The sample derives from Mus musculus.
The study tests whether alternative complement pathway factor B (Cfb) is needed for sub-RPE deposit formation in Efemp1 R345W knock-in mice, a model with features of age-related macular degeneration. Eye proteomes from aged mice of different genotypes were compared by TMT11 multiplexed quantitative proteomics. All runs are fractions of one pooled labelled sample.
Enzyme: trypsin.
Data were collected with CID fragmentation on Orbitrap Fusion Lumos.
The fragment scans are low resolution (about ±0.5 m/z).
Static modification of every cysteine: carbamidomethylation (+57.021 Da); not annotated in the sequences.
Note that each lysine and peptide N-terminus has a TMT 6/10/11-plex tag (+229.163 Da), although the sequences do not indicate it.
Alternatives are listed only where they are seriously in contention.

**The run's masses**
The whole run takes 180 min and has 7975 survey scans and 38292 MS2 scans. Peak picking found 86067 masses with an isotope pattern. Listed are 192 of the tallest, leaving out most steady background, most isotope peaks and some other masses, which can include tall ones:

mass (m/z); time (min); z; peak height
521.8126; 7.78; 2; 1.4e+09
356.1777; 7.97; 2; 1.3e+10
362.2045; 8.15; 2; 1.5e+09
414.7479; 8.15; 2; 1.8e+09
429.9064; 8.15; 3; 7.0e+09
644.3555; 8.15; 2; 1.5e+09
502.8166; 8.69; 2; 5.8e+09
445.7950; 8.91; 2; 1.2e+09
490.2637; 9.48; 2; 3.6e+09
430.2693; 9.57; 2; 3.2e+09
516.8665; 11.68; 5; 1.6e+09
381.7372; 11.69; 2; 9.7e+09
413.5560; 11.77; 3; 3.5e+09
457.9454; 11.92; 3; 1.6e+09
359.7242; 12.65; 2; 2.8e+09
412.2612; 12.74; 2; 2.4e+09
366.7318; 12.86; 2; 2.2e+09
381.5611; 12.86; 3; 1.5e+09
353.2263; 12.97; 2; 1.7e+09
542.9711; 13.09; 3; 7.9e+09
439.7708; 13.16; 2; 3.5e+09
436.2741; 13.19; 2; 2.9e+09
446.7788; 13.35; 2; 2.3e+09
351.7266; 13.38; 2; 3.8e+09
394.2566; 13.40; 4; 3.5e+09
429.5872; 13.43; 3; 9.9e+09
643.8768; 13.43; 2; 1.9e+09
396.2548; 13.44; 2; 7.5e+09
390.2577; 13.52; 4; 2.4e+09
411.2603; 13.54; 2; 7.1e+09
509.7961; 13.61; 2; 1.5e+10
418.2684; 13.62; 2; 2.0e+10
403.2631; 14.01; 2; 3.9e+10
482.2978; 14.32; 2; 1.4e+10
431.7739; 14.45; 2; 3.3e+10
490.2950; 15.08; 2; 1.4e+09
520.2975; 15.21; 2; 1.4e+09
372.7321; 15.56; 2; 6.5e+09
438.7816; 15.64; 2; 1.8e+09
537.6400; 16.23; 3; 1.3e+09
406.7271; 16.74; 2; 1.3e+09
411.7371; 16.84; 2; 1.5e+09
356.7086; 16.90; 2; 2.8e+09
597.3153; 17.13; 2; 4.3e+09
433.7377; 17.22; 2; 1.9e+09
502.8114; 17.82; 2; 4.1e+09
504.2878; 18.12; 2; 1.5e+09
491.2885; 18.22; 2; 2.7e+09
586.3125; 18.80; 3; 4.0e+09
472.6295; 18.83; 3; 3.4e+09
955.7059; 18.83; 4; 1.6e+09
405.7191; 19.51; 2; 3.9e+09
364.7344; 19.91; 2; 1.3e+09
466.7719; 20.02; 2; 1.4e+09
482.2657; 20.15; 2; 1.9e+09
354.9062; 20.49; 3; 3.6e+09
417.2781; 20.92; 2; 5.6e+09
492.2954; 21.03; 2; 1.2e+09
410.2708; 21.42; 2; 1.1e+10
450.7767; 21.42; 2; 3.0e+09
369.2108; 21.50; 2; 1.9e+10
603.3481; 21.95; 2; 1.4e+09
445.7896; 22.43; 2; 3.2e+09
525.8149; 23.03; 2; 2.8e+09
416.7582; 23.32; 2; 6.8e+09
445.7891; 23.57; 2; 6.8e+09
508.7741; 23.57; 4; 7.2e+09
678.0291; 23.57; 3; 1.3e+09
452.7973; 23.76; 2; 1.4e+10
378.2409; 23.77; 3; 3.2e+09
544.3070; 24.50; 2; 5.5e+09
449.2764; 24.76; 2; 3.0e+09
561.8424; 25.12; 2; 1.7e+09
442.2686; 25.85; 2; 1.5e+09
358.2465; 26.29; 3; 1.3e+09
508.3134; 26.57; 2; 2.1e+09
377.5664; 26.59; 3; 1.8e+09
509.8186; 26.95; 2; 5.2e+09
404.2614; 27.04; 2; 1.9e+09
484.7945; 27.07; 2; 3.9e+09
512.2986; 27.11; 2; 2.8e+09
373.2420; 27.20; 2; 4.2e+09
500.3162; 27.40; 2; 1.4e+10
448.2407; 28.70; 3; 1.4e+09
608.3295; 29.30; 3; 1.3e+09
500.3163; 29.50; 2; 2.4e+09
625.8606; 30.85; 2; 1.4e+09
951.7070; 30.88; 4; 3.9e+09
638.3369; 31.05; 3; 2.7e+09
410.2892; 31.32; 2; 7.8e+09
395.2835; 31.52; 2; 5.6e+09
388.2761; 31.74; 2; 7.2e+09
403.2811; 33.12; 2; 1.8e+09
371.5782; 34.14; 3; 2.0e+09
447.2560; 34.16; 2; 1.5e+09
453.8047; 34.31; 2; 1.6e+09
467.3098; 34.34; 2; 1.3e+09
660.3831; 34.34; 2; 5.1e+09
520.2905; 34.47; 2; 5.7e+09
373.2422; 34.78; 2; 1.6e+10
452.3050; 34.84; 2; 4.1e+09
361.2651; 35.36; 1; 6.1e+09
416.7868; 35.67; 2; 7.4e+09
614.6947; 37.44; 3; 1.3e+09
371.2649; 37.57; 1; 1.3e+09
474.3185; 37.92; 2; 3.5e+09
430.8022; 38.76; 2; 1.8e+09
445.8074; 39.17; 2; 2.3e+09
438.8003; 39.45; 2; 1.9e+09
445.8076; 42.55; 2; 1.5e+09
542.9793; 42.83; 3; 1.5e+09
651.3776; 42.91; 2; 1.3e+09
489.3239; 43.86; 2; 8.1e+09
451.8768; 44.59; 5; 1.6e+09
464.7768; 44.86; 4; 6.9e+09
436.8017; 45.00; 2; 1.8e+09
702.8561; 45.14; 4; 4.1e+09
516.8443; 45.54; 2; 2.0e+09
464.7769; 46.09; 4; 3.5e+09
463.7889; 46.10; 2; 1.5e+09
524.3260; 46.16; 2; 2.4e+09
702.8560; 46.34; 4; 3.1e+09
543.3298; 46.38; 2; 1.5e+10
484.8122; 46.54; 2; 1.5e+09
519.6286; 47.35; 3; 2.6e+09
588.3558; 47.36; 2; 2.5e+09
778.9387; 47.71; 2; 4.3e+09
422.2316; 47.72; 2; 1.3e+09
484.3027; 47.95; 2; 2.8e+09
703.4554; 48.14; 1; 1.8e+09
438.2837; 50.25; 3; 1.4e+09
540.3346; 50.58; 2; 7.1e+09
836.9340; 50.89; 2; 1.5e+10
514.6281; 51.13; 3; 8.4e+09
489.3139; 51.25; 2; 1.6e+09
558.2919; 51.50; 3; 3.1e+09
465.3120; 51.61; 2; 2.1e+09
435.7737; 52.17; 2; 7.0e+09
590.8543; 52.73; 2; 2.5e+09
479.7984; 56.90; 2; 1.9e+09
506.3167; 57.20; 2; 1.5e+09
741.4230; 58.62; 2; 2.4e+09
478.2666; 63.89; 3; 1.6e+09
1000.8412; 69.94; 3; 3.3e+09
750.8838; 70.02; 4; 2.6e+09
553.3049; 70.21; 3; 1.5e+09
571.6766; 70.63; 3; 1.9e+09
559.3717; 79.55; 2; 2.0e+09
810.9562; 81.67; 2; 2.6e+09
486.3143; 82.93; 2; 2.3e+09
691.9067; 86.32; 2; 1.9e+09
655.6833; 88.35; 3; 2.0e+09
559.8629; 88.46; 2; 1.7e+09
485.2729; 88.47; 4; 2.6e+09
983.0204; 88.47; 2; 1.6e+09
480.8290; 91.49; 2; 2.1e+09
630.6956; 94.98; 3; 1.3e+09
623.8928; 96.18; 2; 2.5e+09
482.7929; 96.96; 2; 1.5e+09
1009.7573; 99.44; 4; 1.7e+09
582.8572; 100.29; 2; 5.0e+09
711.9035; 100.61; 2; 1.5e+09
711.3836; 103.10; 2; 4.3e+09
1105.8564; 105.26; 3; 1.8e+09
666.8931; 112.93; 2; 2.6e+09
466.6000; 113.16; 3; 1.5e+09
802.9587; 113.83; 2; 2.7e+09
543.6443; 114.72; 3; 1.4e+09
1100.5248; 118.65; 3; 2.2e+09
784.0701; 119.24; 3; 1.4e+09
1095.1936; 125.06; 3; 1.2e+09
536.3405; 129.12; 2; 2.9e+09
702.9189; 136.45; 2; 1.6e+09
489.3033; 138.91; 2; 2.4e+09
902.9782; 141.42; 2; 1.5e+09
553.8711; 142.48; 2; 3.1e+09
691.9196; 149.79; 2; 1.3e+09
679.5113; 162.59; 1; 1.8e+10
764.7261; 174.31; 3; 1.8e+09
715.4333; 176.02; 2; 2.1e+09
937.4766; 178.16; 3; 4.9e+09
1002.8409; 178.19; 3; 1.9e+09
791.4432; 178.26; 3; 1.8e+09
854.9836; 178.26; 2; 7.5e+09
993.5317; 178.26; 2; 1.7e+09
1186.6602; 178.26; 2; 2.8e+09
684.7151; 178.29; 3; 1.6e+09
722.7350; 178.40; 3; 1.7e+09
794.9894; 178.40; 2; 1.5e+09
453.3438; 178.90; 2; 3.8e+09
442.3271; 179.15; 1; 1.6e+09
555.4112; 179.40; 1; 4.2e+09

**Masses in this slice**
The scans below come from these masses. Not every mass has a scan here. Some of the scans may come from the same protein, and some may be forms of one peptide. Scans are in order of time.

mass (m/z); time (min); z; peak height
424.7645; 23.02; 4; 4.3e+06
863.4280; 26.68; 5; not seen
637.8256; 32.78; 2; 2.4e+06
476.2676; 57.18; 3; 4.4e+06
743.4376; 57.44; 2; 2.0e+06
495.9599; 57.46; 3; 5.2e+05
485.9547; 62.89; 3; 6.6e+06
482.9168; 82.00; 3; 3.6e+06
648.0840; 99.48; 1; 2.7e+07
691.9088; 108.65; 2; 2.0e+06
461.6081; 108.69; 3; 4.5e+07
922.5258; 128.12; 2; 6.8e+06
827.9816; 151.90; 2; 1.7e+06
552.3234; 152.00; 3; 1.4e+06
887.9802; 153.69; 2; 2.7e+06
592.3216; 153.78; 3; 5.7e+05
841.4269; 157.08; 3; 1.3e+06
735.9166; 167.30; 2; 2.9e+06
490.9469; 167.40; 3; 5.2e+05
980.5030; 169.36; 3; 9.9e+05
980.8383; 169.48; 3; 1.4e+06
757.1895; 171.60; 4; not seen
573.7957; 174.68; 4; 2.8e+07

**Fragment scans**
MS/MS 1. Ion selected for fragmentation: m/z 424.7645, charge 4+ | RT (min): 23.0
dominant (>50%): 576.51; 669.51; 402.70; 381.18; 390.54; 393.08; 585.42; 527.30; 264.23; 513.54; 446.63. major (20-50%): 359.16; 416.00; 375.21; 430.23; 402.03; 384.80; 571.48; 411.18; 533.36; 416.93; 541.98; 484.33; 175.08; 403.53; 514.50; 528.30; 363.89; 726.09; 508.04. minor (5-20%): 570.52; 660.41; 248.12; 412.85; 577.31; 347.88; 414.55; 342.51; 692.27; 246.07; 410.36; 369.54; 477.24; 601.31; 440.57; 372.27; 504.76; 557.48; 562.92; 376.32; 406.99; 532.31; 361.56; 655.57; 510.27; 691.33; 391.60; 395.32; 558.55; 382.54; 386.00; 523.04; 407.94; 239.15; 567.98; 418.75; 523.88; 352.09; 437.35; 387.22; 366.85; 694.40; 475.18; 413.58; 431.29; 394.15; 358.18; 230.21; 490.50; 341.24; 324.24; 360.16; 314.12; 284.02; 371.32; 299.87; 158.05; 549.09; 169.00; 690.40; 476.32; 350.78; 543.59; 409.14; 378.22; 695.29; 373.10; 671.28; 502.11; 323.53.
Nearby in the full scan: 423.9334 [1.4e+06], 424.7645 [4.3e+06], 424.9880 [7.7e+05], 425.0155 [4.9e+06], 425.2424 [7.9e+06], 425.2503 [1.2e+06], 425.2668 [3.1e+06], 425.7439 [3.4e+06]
Peaks accounted for: 175.08: y1 +R | 246.07: y2 +A | 359.16: y3 +L | 430.23: y4 +A | 527.30: y5 +P | 671.28: y7 +GS | 477.24: y11 2+ | 372.27: b2 2+ +RK | 513.54: b6 2+ | 541.98: b7 2+ +G | 585.42: b8 2+ +S | 669.51: b10 2+ +PA | 726.09: b11 2+ +L | 158.05: y1-NH3 | 341.24: y3-H2O | 358.18: a1 | 360.16: y3 13C | 431.29: y4 13C | 528.30: y5 13C
Top candidate: RKPGAGGSPALAR
How sure: 99%
Protein: MAP7 domain-containing protein 1 (Map7d1, A2AJI0)

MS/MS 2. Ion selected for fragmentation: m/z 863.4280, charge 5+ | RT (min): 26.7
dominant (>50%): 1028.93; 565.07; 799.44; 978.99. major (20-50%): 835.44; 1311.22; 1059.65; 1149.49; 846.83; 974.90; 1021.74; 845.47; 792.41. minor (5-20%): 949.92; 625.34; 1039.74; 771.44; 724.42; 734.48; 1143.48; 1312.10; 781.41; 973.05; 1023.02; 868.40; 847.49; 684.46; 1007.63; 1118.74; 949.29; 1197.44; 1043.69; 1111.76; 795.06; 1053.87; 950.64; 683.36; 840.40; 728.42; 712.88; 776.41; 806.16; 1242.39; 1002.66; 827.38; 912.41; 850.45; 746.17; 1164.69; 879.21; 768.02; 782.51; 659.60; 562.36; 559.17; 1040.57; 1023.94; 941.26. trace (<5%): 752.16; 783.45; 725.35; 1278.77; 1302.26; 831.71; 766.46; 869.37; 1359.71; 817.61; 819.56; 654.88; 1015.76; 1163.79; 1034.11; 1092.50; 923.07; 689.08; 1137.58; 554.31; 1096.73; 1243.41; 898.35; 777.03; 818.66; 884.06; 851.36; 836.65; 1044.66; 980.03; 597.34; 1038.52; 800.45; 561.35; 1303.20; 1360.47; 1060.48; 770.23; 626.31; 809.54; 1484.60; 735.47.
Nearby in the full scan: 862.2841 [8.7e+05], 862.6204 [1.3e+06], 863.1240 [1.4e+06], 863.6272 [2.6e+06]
Peaks accounted for: none
Top candidate: none found

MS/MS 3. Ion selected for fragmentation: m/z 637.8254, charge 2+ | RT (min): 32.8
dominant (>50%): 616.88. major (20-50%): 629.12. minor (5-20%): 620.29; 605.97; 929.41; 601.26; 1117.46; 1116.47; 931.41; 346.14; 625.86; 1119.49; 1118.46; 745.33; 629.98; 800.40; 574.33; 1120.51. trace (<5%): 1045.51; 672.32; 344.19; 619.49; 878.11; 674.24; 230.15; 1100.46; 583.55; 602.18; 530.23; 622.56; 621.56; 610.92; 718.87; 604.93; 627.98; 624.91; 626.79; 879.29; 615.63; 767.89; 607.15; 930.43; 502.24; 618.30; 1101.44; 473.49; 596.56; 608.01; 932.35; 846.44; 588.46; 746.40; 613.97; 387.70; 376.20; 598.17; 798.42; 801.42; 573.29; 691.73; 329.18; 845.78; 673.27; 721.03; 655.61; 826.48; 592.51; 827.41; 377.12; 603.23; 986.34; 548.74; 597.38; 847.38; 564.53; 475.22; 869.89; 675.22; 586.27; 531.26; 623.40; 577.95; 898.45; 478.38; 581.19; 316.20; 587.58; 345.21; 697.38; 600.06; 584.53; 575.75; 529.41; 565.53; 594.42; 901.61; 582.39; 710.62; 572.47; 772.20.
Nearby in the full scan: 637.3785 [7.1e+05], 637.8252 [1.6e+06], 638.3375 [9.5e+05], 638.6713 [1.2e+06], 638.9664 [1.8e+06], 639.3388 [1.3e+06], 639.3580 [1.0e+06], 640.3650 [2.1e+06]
Peaks accounted for: 346.14: y3 +GNR | 674.24: y6 +AQE | 745.33: y7 +A | 931.41: y8 +W | 344.19: b1 +N | 530.23: b2 +W | 601.26: b3 +A | 672.32: b4 +A | 800.40: b5 +Q | 929.41: b6 +E | 1100.46: b8 +GN | 502.24: a2 | 629.12: precursor-H2O 2+ | 531.26: b2 13C | 602.18: b3 13C | 673.27: b4 13C | 675.22: y6 13C | 746.40: y7 13C | 801.42: b5 13C | 930.43: b6 13C | 932.35: y8 13C | 1101.44: b8 13C
Top candidate: NWAAQEGNR
How sure: 99%
Protein: Death domain-containing membrane protein NRADD (Nradd, Q8CJ26)

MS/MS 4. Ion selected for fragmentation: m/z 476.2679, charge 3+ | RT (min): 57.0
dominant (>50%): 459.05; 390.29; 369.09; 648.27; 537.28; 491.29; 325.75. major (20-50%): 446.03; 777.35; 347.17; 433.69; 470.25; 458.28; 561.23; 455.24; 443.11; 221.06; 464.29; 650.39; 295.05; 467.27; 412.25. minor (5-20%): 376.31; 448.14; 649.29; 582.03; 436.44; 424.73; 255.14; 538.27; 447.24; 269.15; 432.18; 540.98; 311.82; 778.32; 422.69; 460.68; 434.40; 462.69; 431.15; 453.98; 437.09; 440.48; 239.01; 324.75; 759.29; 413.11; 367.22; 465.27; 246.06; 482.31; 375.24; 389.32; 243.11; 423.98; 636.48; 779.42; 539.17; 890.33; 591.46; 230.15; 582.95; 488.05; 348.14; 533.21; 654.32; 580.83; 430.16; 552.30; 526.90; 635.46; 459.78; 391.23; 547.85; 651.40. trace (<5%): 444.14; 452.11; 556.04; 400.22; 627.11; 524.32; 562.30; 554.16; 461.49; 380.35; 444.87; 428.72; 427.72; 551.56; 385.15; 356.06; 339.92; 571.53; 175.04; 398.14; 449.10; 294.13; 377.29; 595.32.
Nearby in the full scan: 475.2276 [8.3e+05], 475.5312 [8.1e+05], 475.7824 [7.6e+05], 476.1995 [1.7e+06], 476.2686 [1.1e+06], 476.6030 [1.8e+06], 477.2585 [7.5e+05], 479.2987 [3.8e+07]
Peaks accounted for: 175.04: y1 +R | 246.06: y2 +A | 347.17: y3 +T | 561.23: y5 +DV | 648.27: y6 +S | 324.75: y6 2+ | 777.35: y7 +E | 890.33: y8 +L | 367.22: b1 +H | 537.28: b3 +GL | 269.15: b3 2+ | 650.39: b4 +L | 325.75: b4 2+ | 390.29: b5 2+ +E | 433.69: b6 2+ +S | 491.29: b7 2+ +D | 540.98: b8 2+ +V | 424.73: b6-H2O 2+ | 446.03: y8 2+ or y4 | 470.25: precursor-H2O 3+ | 538.27: b3 13C | 562.30: y5 13C | 649.29: y6 13C | 651.40: b4 13C | 778.32: y7 13C
Top candidate: HGLLESDVTAR
How sure: 99%
Protein: Spectrin alpha chain, erythrocytic 1 (Spta1, P08032)

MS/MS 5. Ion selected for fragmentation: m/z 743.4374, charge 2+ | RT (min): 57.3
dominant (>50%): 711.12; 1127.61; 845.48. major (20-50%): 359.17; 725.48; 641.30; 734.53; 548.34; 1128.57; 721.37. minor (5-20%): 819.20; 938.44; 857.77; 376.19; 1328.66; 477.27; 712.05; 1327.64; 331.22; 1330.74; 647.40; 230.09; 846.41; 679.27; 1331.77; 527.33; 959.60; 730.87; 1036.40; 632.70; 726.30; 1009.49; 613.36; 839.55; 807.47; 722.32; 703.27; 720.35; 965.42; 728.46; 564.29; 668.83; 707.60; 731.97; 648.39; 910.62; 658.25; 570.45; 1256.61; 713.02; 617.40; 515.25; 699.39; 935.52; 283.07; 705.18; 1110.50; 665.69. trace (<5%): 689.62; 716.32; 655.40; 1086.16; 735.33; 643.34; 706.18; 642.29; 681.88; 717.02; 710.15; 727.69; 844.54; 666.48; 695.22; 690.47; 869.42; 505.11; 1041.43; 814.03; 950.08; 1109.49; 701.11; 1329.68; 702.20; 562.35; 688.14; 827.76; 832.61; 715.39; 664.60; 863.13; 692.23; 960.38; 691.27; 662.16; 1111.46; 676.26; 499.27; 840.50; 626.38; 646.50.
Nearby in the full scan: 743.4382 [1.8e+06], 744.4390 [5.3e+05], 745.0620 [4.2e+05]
Peaks accounted for: 376.19: y1 +K | 477.27: y2 +T | 548.34: y3 +A | 647.40: y4 +V | 845.48: y6 +PT | 959.60: y7 +N | 1127.61: y9 +PA | 359.17: b1 +E | 527.33: b3 +PA | 641.30: b4 +N | 839.55: b6 +PT | 938.44: b7 +V | 1009.49: b8 +A | 720.35: b5-H2O | 721.37: b5-NH3 | 331.22: a1 | 499.27: a3 | 613.36: a4 | 734.53: precursor-H2O 2+ | 642.29: b4 13C | 648.39: y4 13C | 722.32: b5-NH3 13C | 840.50: b6 13C | 846.41: y6 13C | 1128.57: y9 13C
Top candidate: EPANPTVATK
How sure: 99%
Protein: Cyclin-dependent kinase 7 (Cdk7, Q03147)

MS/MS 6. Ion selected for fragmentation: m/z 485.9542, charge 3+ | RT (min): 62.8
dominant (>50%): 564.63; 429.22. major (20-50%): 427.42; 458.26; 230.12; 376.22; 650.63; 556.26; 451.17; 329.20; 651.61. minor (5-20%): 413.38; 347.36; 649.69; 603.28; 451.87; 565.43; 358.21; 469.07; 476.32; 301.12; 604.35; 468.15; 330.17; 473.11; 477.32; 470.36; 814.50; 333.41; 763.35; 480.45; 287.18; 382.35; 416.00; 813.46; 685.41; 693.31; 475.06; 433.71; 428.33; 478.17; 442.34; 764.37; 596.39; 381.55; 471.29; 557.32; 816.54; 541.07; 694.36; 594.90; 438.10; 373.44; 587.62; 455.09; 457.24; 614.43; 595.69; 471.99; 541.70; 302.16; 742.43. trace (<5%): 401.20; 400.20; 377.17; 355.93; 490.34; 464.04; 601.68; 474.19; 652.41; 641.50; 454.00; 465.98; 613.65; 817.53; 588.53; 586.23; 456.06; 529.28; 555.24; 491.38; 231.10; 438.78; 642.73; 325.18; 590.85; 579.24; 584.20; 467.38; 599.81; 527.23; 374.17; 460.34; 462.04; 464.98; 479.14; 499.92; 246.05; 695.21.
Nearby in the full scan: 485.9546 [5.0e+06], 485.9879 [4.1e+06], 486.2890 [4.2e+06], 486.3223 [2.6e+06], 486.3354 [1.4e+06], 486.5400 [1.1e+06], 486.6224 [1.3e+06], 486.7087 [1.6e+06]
Peaks accounted for: 376.22: y1 +K | 490.34: y2 +N | 603.28: y3 +L | 763.35: y4 +C | 382.35: y4 2+ | 451.17: y5 2+ +H | 564.63: y7 2+ +QV | 329.20: b1 +V | 457.24: b2 +Q | 556.26: b3 +V | 693.31: b4 +H | 347.36: b4 2+ | 427.42: b5 2+ +C | 358.21: y1-H2O | 429.22: a2 | 301.12: a1 or y5 3+ | 377.17: y1 13C | 557.32: b3 13C
Top candidate: VQVHCLNK
How sure: 98%
Protein: Sortilin-related receptor (Sorl1, O88307)

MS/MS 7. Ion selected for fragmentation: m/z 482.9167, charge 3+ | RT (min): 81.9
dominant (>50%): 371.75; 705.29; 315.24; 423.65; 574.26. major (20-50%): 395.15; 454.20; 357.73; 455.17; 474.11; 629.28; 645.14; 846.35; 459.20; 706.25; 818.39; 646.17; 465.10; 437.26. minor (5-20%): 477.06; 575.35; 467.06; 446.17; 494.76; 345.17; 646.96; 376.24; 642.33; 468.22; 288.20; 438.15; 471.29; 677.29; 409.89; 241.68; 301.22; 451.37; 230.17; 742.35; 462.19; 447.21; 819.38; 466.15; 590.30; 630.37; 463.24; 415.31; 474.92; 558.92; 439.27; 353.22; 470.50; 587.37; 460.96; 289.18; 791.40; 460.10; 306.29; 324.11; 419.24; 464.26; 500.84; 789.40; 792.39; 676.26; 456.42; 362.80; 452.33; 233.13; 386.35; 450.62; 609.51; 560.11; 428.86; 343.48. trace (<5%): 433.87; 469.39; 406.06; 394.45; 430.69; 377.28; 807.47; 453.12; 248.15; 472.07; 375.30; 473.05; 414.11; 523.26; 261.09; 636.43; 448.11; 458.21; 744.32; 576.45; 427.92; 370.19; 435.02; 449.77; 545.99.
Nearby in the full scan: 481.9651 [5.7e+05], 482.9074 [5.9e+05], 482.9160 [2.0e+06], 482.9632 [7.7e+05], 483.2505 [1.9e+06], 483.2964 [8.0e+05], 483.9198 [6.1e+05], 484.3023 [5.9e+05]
Peaks accounted for: 459.20: y4 | 230.17: y4 2+ | 574.26: y5 +D | 705.29: y6 +M | 818.39: y7 +L | 409.89: y7 2+ | 345.17: b1 +D | 241.68: b2 2+ +H | 629.28: b3 +F | 315.24: b3 2+ | 742.35: b4 +L | 371.75: b4 2+ | 437.26: b5 2+ +M | 494.76: b6 2+ +D | 454.20: a2 | 477.06: precursor-H2O 3+ | 460.10: y4 13C | 575.35: y5 13C | 630.37: b3 13C | 706.25: y6 13C | 819.38: y7 13C
Top candidate: DHFLMDGQVR
How sure: 99%
Protein: Semaphorin-4B (Sema4b, Q62179)

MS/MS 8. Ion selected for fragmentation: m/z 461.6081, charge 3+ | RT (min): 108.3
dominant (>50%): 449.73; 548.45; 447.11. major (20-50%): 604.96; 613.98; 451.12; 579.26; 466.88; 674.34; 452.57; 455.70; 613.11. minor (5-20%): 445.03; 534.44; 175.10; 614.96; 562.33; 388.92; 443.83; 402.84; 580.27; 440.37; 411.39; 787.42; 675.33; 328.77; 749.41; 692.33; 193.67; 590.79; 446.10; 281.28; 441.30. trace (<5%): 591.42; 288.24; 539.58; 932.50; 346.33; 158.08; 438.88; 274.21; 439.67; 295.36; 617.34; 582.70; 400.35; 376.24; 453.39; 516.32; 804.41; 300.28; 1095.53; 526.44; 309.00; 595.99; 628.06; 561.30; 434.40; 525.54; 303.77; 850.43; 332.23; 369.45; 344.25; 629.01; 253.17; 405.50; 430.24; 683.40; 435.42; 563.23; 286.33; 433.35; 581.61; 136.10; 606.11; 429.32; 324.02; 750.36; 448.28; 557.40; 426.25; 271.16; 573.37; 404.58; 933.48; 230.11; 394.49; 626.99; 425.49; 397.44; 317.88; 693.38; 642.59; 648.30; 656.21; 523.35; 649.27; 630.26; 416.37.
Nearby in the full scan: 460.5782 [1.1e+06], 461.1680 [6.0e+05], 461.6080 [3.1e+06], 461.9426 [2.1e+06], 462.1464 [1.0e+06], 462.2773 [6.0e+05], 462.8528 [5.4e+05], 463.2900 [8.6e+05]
Peaks accounted for: 175.10: y1 +R | 288.24: y2 +L | 451.12: y3 +Y | 579.26: y4 +Q | 692.33: y5 +L | 749.41: y6 +G | 850.43: y7 +T | 804.41: b5 | 402.84: b5 2+ | 932.50: b6 +Q | 466.88: b6 2+ | 1095.53: b7 +Y | 548.45: b7 2+ | 604.96: b8 2+ +L | 562.33: y4-NH3 | 674.34: b4-NH3 | 455.70: precursor-H2O 3+ | 136.10: imm(Y) | 563.23: y4-NH3 13C | 580.27: y4 13C | 675.33: b4-NH3 13C | 693.38: y5 13C | 750.36: y6 13C | 933.48: b6 13C
Top candidate: RFTGLQYLR
How sure: 99%
Protein: Lumican (Lum, P51885)

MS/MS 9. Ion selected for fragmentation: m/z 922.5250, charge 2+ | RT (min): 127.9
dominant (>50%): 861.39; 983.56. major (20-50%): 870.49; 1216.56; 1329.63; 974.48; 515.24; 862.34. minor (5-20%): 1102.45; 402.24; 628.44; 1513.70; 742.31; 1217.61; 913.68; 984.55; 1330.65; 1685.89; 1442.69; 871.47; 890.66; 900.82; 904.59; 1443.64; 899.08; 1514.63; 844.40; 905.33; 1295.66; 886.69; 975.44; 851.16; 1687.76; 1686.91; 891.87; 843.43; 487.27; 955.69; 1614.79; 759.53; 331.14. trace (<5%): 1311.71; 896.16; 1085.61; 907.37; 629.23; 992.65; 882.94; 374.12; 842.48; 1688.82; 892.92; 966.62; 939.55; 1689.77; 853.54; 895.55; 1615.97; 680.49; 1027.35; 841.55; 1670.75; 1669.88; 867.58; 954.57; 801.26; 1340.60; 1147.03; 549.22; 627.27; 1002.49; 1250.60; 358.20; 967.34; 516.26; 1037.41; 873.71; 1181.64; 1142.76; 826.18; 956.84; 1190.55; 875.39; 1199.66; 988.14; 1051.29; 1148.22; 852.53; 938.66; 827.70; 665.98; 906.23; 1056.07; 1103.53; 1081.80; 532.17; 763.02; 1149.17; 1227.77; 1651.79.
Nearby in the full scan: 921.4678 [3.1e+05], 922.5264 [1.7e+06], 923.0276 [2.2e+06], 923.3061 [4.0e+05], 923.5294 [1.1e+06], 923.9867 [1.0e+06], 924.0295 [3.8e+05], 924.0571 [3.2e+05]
Peaks accounted for: 549.22: y5 | 861.39: y8 +PSQ | 974.48: y9 +I | 1102.45: y10 +Q | 1216.56: y11 +N | 1329.63: y12 +L | 1442.69: y13 +I | 1513.70: y14 +A | 331.14: b1 +T | 402.24: b2 +A | 515.24: b3 +I | 628.44: b4 +L | 742.31: b5 +N | 870.49: b6 +Q | 983.56: b7 +I | 1295.66: b10 +PSQ | 1669.88: b14 | 358.20: y3-NH3 | 532.17: y5-NH3 | 843.43: y8-H2O | 844.40: y8-NH3 | 1311.71: y12-H2O | 852.53: b6-H2O | 853.54: b6-NH3 | 1651.79: b14-H2O | 487.27: a3 | 842.48: a6 | 913.68: precursor-H2O 2+ | 516.26: b3 13C | 862.34: y8 13C | 871.47: b6 13C | 975.44: y9 13C | 984.55: b7 13C | 1103.53: y10 13C | 1217.61: y11 13C | 1330.65: y12 13C | 1443.64: y13 13C | 1514.63: y14 13C | 1670.75: b14 13C
Top candidate: TAILNQIPSQSSSIR
How sure: 99%
Protein: Collagen alpha-1(XIV) chain (Col14a1, Q80X19)

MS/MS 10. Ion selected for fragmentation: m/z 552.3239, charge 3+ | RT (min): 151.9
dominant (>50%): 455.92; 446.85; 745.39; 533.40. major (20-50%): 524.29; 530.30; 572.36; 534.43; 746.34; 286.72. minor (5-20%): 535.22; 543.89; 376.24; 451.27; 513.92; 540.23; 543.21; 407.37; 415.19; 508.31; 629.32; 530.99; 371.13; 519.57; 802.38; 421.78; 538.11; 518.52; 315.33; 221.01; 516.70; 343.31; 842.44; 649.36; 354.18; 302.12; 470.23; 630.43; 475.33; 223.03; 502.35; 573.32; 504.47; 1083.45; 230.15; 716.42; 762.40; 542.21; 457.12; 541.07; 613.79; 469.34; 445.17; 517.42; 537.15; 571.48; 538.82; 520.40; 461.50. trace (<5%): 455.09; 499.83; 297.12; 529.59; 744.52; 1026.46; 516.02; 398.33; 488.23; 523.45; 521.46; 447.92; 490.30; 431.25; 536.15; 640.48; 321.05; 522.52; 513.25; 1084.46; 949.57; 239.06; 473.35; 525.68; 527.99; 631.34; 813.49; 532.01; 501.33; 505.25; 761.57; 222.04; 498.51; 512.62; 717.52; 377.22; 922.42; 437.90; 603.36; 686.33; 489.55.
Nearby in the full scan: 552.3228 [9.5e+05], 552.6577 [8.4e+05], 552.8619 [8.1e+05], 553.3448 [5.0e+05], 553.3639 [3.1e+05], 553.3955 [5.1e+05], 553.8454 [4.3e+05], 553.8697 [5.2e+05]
Peaks accounted for: 376.24: y1 +K | 475.33: y2 +V | 572.36: y3 +P | 286.72: y3 2+ | 629.32: y4 +G | 716.42: y5 +S | 813.49: y6 +P | 407.37: y6 2+ | 455.92: y7 2+ +P | 343.31: b1 +I | 745.39: b4 +TWD | 842.44: b5 +P | 421.78: b5 2+ | 470.23: b6 2+ +P | 1026.46: b7 +S | 513.92: b7 2+ | 1083.45: b8 +G | 446.85: y7-H2O 2+ | 533.40: b8-H2O 2+ | 315.33: y4 2+ or a1 | 377.22: y1 13C | 573.32: y3 13C | 717.52: y5 13C | 746.34: b4 13C | 1084.46: b8 13C
Top candidate: ITWDPPSGPVK
How sure: 99%
Protein: Collagen alpha-1(XIV) chain (Col14a1, Q80X19)

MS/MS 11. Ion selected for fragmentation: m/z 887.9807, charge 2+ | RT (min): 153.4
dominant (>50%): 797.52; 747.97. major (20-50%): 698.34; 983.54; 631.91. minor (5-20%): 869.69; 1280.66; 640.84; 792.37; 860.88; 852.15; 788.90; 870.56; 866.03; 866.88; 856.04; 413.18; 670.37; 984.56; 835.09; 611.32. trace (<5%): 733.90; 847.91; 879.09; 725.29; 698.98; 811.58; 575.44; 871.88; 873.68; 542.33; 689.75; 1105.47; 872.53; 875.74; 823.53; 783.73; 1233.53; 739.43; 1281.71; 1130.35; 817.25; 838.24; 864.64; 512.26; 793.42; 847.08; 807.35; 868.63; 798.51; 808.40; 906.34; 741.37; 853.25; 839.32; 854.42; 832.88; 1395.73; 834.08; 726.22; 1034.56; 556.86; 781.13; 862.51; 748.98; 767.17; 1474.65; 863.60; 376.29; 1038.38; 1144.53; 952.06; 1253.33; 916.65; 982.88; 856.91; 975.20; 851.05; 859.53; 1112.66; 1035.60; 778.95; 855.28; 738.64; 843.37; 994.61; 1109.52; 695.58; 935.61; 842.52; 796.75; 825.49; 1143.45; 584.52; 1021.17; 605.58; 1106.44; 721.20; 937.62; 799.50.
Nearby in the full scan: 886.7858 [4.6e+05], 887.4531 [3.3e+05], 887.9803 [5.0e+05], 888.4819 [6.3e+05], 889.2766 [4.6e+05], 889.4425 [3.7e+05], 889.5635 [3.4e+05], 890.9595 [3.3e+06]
Peaks accounted for: 792.37: y7 | 906.34: y8 +N | 1034.56: y9 +Q | 1105.47: y10 +A | 1233.53: y11 +Q | 1474.65: y13 +QI | 542.33: b3 +AQI | 670.37: b4 +Q | 741.37: b5 +A | 983.54: b7 +QN | 1280.66: b10 +PSI | 1395.73: b11 +D | 793.42: y7 13C | 984.56: b7 13C | 1035.60: y9 13C | 1106.44: y10 13C | 1281.71: b10 13C
Top candidate: AQIQAQNPSIDVVY
How sure: 90%
Protein: Sideroflexin-3 (Sfxn3, Q91V61)

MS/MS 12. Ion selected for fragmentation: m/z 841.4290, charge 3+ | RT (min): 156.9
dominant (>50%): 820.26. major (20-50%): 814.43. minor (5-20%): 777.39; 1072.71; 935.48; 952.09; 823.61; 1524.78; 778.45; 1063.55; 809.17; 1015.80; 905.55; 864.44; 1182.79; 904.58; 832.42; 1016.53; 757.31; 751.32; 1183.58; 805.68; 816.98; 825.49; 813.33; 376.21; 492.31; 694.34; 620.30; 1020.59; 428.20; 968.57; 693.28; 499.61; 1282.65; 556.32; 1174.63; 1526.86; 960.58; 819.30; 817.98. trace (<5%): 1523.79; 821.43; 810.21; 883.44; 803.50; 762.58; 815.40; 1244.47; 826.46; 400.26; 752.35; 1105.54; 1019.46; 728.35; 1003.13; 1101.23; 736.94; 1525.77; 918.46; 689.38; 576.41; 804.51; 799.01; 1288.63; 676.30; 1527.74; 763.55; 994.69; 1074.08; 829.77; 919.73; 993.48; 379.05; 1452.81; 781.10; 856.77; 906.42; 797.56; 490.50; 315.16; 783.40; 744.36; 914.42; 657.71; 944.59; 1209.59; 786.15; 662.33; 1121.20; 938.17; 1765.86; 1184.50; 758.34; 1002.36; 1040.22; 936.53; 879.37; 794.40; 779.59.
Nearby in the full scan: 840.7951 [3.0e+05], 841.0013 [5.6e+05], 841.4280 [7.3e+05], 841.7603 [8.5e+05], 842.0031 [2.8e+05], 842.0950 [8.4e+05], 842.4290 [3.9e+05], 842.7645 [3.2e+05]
Peaks accounted for: 492.31: y4 | 620.30: y5 +Q | 757.31: y6 +H | 794.40: y12 2+ | 694.34: b4 | 751.32: b5 +G | 864.44: b6 +L | 935.48: b7 +A | 1063.55: b8 +Q | 1524.78: b11 +QW[Dioxidation]D | 1765.86: b13 +QL | 883.44: b13 2+ | 952.09: b14 2+ +H | 1015.80: b15 2+ +Q | 1072.71: b16 2+ +L | 676.30: b4-H2O | 752.35: b5 13C | 758.34: y6 13C | 936.53: b7 13C | 1525.77: b11 13C
Top candidate: YSTIGLAQQW[Dioxidation]DQLHQLGM[Oxidation]R
How sure: 75%
Close rivals: none of these, probability 25%
Protein: Spectrin alpha chain, erythrocytic 1 (Spta1, P08032), if the peptide is right

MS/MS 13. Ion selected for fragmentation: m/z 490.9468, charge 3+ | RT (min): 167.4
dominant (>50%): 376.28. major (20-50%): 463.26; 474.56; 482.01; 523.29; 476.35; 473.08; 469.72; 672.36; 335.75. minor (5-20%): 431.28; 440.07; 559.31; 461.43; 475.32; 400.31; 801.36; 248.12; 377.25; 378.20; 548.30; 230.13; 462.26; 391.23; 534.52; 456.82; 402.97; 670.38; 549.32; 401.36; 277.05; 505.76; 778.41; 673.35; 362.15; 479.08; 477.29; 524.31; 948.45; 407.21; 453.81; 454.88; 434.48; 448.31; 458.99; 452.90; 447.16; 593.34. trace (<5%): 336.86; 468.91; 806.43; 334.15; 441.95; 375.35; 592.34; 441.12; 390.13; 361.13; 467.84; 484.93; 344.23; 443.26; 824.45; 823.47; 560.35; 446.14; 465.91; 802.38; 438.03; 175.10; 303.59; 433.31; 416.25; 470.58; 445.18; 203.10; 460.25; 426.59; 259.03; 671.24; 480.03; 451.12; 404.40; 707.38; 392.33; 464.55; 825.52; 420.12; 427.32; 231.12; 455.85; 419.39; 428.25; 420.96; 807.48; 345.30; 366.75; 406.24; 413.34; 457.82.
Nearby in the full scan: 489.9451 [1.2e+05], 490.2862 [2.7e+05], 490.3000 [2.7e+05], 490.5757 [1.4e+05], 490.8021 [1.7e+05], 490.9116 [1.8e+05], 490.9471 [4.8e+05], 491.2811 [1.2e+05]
Peaks accounted for: 376.28: y1 +K | 523.29: y2 +F | 670.38: y3 +M[Oxidation] | 335.75: y3 2+ | 400.31: y4 2+ +E | 456.82: y5 2+ +L | 446.14: b2 +DT | 559.31: b3 +L | 672.36: b4 +L | 801.36: b5 +E | 948.45: b6 +M[Oxidation] | 474.56: b6 2+ | 548.30: b7 2+ +F | 391.23: y4-H2O 2+ | 377.25: y1 13C | 524.31: y2 13C | 560.35: b3 13C | 671.24: y3 13C | 673.35: b4 13C | 802.38: b5 13C
Top candidate: DTLLEM[Oxidation]FK
How sure: 99%
Protein: Threonine--tRNA ligase 2, cytoplasmic (Tars3, Q8BLY2)

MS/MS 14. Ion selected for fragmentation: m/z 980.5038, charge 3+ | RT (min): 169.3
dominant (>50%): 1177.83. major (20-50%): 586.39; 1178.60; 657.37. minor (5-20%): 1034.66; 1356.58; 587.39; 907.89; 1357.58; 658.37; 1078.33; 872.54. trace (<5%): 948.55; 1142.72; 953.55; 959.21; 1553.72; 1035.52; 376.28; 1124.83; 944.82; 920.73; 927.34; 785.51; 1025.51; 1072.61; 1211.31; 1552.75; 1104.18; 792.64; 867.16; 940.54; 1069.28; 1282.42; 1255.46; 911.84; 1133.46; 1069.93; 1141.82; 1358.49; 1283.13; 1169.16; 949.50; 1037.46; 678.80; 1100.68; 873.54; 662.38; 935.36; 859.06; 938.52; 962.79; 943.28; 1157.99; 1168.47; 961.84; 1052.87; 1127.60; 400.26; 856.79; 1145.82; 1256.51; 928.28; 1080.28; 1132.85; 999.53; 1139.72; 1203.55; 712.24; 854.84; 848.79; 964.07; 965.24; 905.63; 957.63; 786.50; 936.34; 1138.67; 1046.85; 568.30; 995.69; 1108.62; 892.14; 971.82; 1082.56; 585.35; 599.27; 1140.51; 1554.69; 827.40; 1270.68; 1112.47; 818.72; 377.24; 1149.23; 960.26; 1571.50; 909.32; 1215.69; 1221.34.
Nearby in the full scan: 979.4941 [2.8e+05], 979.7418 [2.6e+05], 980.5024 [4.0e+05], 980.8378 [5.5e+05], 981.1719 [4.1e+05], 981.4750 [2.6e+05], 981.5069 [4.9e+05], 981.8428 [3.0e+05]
Peaks accounted for: 376.28: y1 +K | 586.39: y3 +PI | 657.37: y4 +A | 785.51: y5 +Q | 872.54: y6 +S | 1100.68: y8 +DL | 792.64: y13 2+ | 1025.51: b7 | 1255.46: b9 +DD | 1356.58: b10 +T | 1552.75: b12 +PV | 1034.66: b17 2+ | 1177.83: b20 2+ +SQA | 377.24: y1 13C | 587.39: y3 13C | 658.37: y4 13C | 786.50: y5 13C | 873.54: y6 13C | 1256.51: b9 13C | 1357.58: b10 13C
Top candidate: GIYVM[Oxidation]ESDDTPVTDADLSQAPIK
How sure: 99%
Protein: Calmodulin-regulated spectrin-associated protein 1 (Camsap1, A2AHC3)

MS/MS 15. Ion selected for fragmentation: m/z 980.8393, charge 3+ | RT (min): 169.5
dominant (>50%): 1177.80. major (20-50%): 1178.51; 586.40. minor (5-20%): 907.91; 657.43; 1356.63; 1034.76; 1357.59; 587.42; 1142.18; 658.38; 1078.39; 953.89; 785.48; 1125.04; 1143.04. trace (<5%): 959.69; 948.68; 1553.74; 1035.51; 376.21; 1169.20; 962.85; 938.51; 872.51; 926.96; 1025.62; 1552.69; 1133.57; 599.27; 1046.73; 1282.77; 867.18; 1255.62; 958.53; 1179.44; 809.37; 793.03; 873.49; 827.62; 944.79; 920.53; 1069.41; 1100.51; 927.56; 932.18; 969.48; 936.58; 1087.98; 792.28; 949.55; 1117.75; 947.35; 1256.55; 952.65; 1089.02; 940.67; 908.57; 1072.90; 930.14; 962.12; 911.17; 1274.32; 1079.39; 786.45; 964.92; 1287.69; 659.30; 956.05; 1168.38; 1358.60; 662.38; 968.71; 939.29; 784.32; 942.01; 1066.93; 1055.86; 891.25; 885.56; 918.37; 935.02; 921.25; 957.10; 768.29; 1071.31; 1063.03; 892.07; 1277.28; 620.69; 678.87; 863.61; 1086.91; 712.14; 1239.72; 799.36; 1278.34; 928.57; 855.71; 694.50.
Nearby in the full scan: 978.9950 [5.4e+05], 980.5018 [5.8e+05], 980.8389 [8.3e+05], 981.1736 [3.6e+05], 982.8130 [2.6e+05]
Peaks accounted for: 376.21: y1 +K | 586.40: y3 +PI | 657.43: y4 +A | 785.48: y5 +Q | 872.51: y6 +S | 1100.51: y8 +DL | 809.37: b5 | 938.51: b6 +E | 1255.62: b9 +SDD | 1356.63: b10 +T | 1552.69: b12 +PV | 827.62: b13 2+ +T | 1034.76: b17 2+ | 1142.18: b19 2+ +SQ | 1177.80: b20 2+ +A | 1282.77: b22 2+ +PI | 587.42: y3 13C | 658.38: y4 13C | 786.45: y5 13C | 1256.55: b9 13C | 1357.59: b10 13C
Top candidate: GIYVM[Oxidation]ESDDTPVTDADLSQAPIK picked at isotope +1
How sure: 99%
Protein: Calmodulin-regulated spectrin-associated protein 1 (Camsap1, A2AHC3)

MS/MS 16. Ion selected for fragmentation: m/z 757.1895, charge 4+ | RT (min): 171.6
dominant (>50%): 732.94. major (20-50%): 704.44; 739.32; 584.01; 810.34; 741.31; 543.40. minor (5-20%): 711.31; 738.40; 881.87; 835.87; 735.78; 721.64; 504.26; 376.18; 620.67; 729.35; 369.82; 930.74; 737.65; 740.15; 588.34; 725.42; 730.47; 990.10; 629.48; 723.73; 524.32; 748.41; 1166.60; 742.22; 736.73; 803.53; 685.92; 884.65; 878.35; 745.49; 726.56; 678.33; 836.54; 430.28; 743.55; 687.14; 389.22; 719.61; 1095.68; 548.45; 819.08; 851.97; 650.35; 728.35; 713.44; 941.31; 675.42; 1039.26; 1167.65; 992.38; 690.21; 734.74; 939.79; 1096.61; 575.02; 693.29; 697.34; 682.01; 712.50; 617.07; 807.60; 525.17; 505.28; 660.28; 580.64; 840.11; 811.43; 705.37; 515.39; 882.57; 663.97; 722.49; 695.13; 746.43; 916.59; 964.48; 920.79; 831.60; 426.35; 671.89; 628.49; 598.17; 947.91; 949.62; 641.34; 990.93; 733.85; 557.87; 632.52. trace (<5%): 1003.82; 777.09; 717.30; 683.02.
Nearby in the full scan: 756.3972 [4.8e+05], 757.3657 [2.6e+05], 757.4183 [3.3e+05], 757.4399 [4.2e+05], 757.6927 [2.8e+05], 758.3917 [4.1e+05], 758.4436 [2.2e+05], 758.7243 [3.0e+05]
Peaks accounted for: 376.18: y1 +K | 504.26: y2 +Q | 641.34: y3 +H | 738.40: y4 +P | 369.82: y4 2+ | 524.32: y7 2+ +PVI | 629.48: y9 2+ +PL | 930.74: y14 2+ | 693.29: b4 | 548.45: b8 2+ | 1166.60: b9 +A | 584.01: b9 2+ | 737.65: b12 2+ +PPI | 990.10: b16 2+ | 675.42: b4-H2O | 1039.26: b18-H3PO4 2+ | 881.87: y13 2+ or y14-H3PO4 2+ | 1095.68: b8 or b19-H3PO4 2+ | 732.94: precursor-H3PO4 4+ | 505.28: y2 13C | 1167.65: b9 13C
Top candidate: RPIPISTTAPPIQS[Phospho]PLPVIPHQK
How sure: 95%
Protein: LIM domain-binding protein 3 (Ldb3, Q9JKS4)

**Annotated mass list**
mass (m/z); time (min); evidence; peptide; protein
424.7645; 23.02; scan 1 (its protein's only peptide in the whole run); RKPGAGGSPALAR; Map7d1 (rests on one peptide)
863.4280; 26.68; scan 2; unknown; -
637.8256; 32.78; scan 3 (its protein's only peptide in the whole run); NWAAQEGNR; Nradd (rests on one peptide)
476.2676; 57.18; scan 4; HGLLESDVTAR; Spta1
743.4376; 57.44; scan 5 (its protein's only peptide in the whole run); EPANPTVATK; Cdk7 (rests on one peptide)
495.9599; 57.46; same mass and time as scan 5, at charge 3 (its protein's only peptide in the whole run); EPANPTVATK; Cdk7 (rests on one peptide)
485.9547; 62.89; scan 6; VQVHCLNK; Sorl1
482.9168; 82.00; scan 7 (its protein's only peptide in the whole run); DHFLMDGQVR; Sema4b (rests on one peptide)
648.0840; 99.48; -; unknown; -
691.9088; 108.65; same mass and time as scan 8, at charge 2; RFTGLQYLR; Lum
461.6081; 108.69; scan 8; RFTGLQYLR; Lum
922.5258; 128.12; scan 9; TAILNQIPSQSSSIR; Col14a1
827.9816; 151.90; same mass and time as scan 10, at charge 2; ITWDPPSGPVK; Col14a1
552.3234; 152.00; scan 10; ITWDPPSGPVK; Col14a1
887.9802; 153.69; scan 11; AQIQAQNPSIDVVY; Sfxn3
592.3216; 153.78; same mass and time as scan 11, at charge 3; AQIQAQNPSIDVVY; Sfxn3
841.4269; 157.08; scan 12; YSTIGLAQQW[Dioxidation]DQLHQLGM[Oxidation]R (uncertain); Spta1, if the peptide is right
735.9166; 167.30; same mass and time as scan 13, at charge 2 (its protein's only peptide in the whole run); DTLLEM[Oxidation]FK; Tars3 (rests on one peptide)
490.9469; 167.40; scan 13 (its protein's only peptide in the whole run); DTLLEM[Oxidation]FK; Tars3 (rests on one peptide)
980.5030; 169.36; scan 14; GIYVM[Oxidation]ESDDTPVTDADLSQAPIK; Camsap1
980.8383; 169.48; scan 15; GIYVM[Oxidation]ESDDTPVTDADLSQAPIK picked at isotope +1; Camsap1
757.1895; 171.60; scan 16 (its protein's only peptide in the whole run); RPIPISTTAPPIQS[Phospho]PLPVIPHQK; Ldb3 (rests on one peptide)
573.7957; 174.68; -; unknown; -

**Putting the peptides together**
- Scans 9 and 10: 2 peptides of Collagen alpha-1(XIV) chain (Col14a1, Q80X19). These scans cover residues 848-858 and 1637-1651 of its 1797 residues.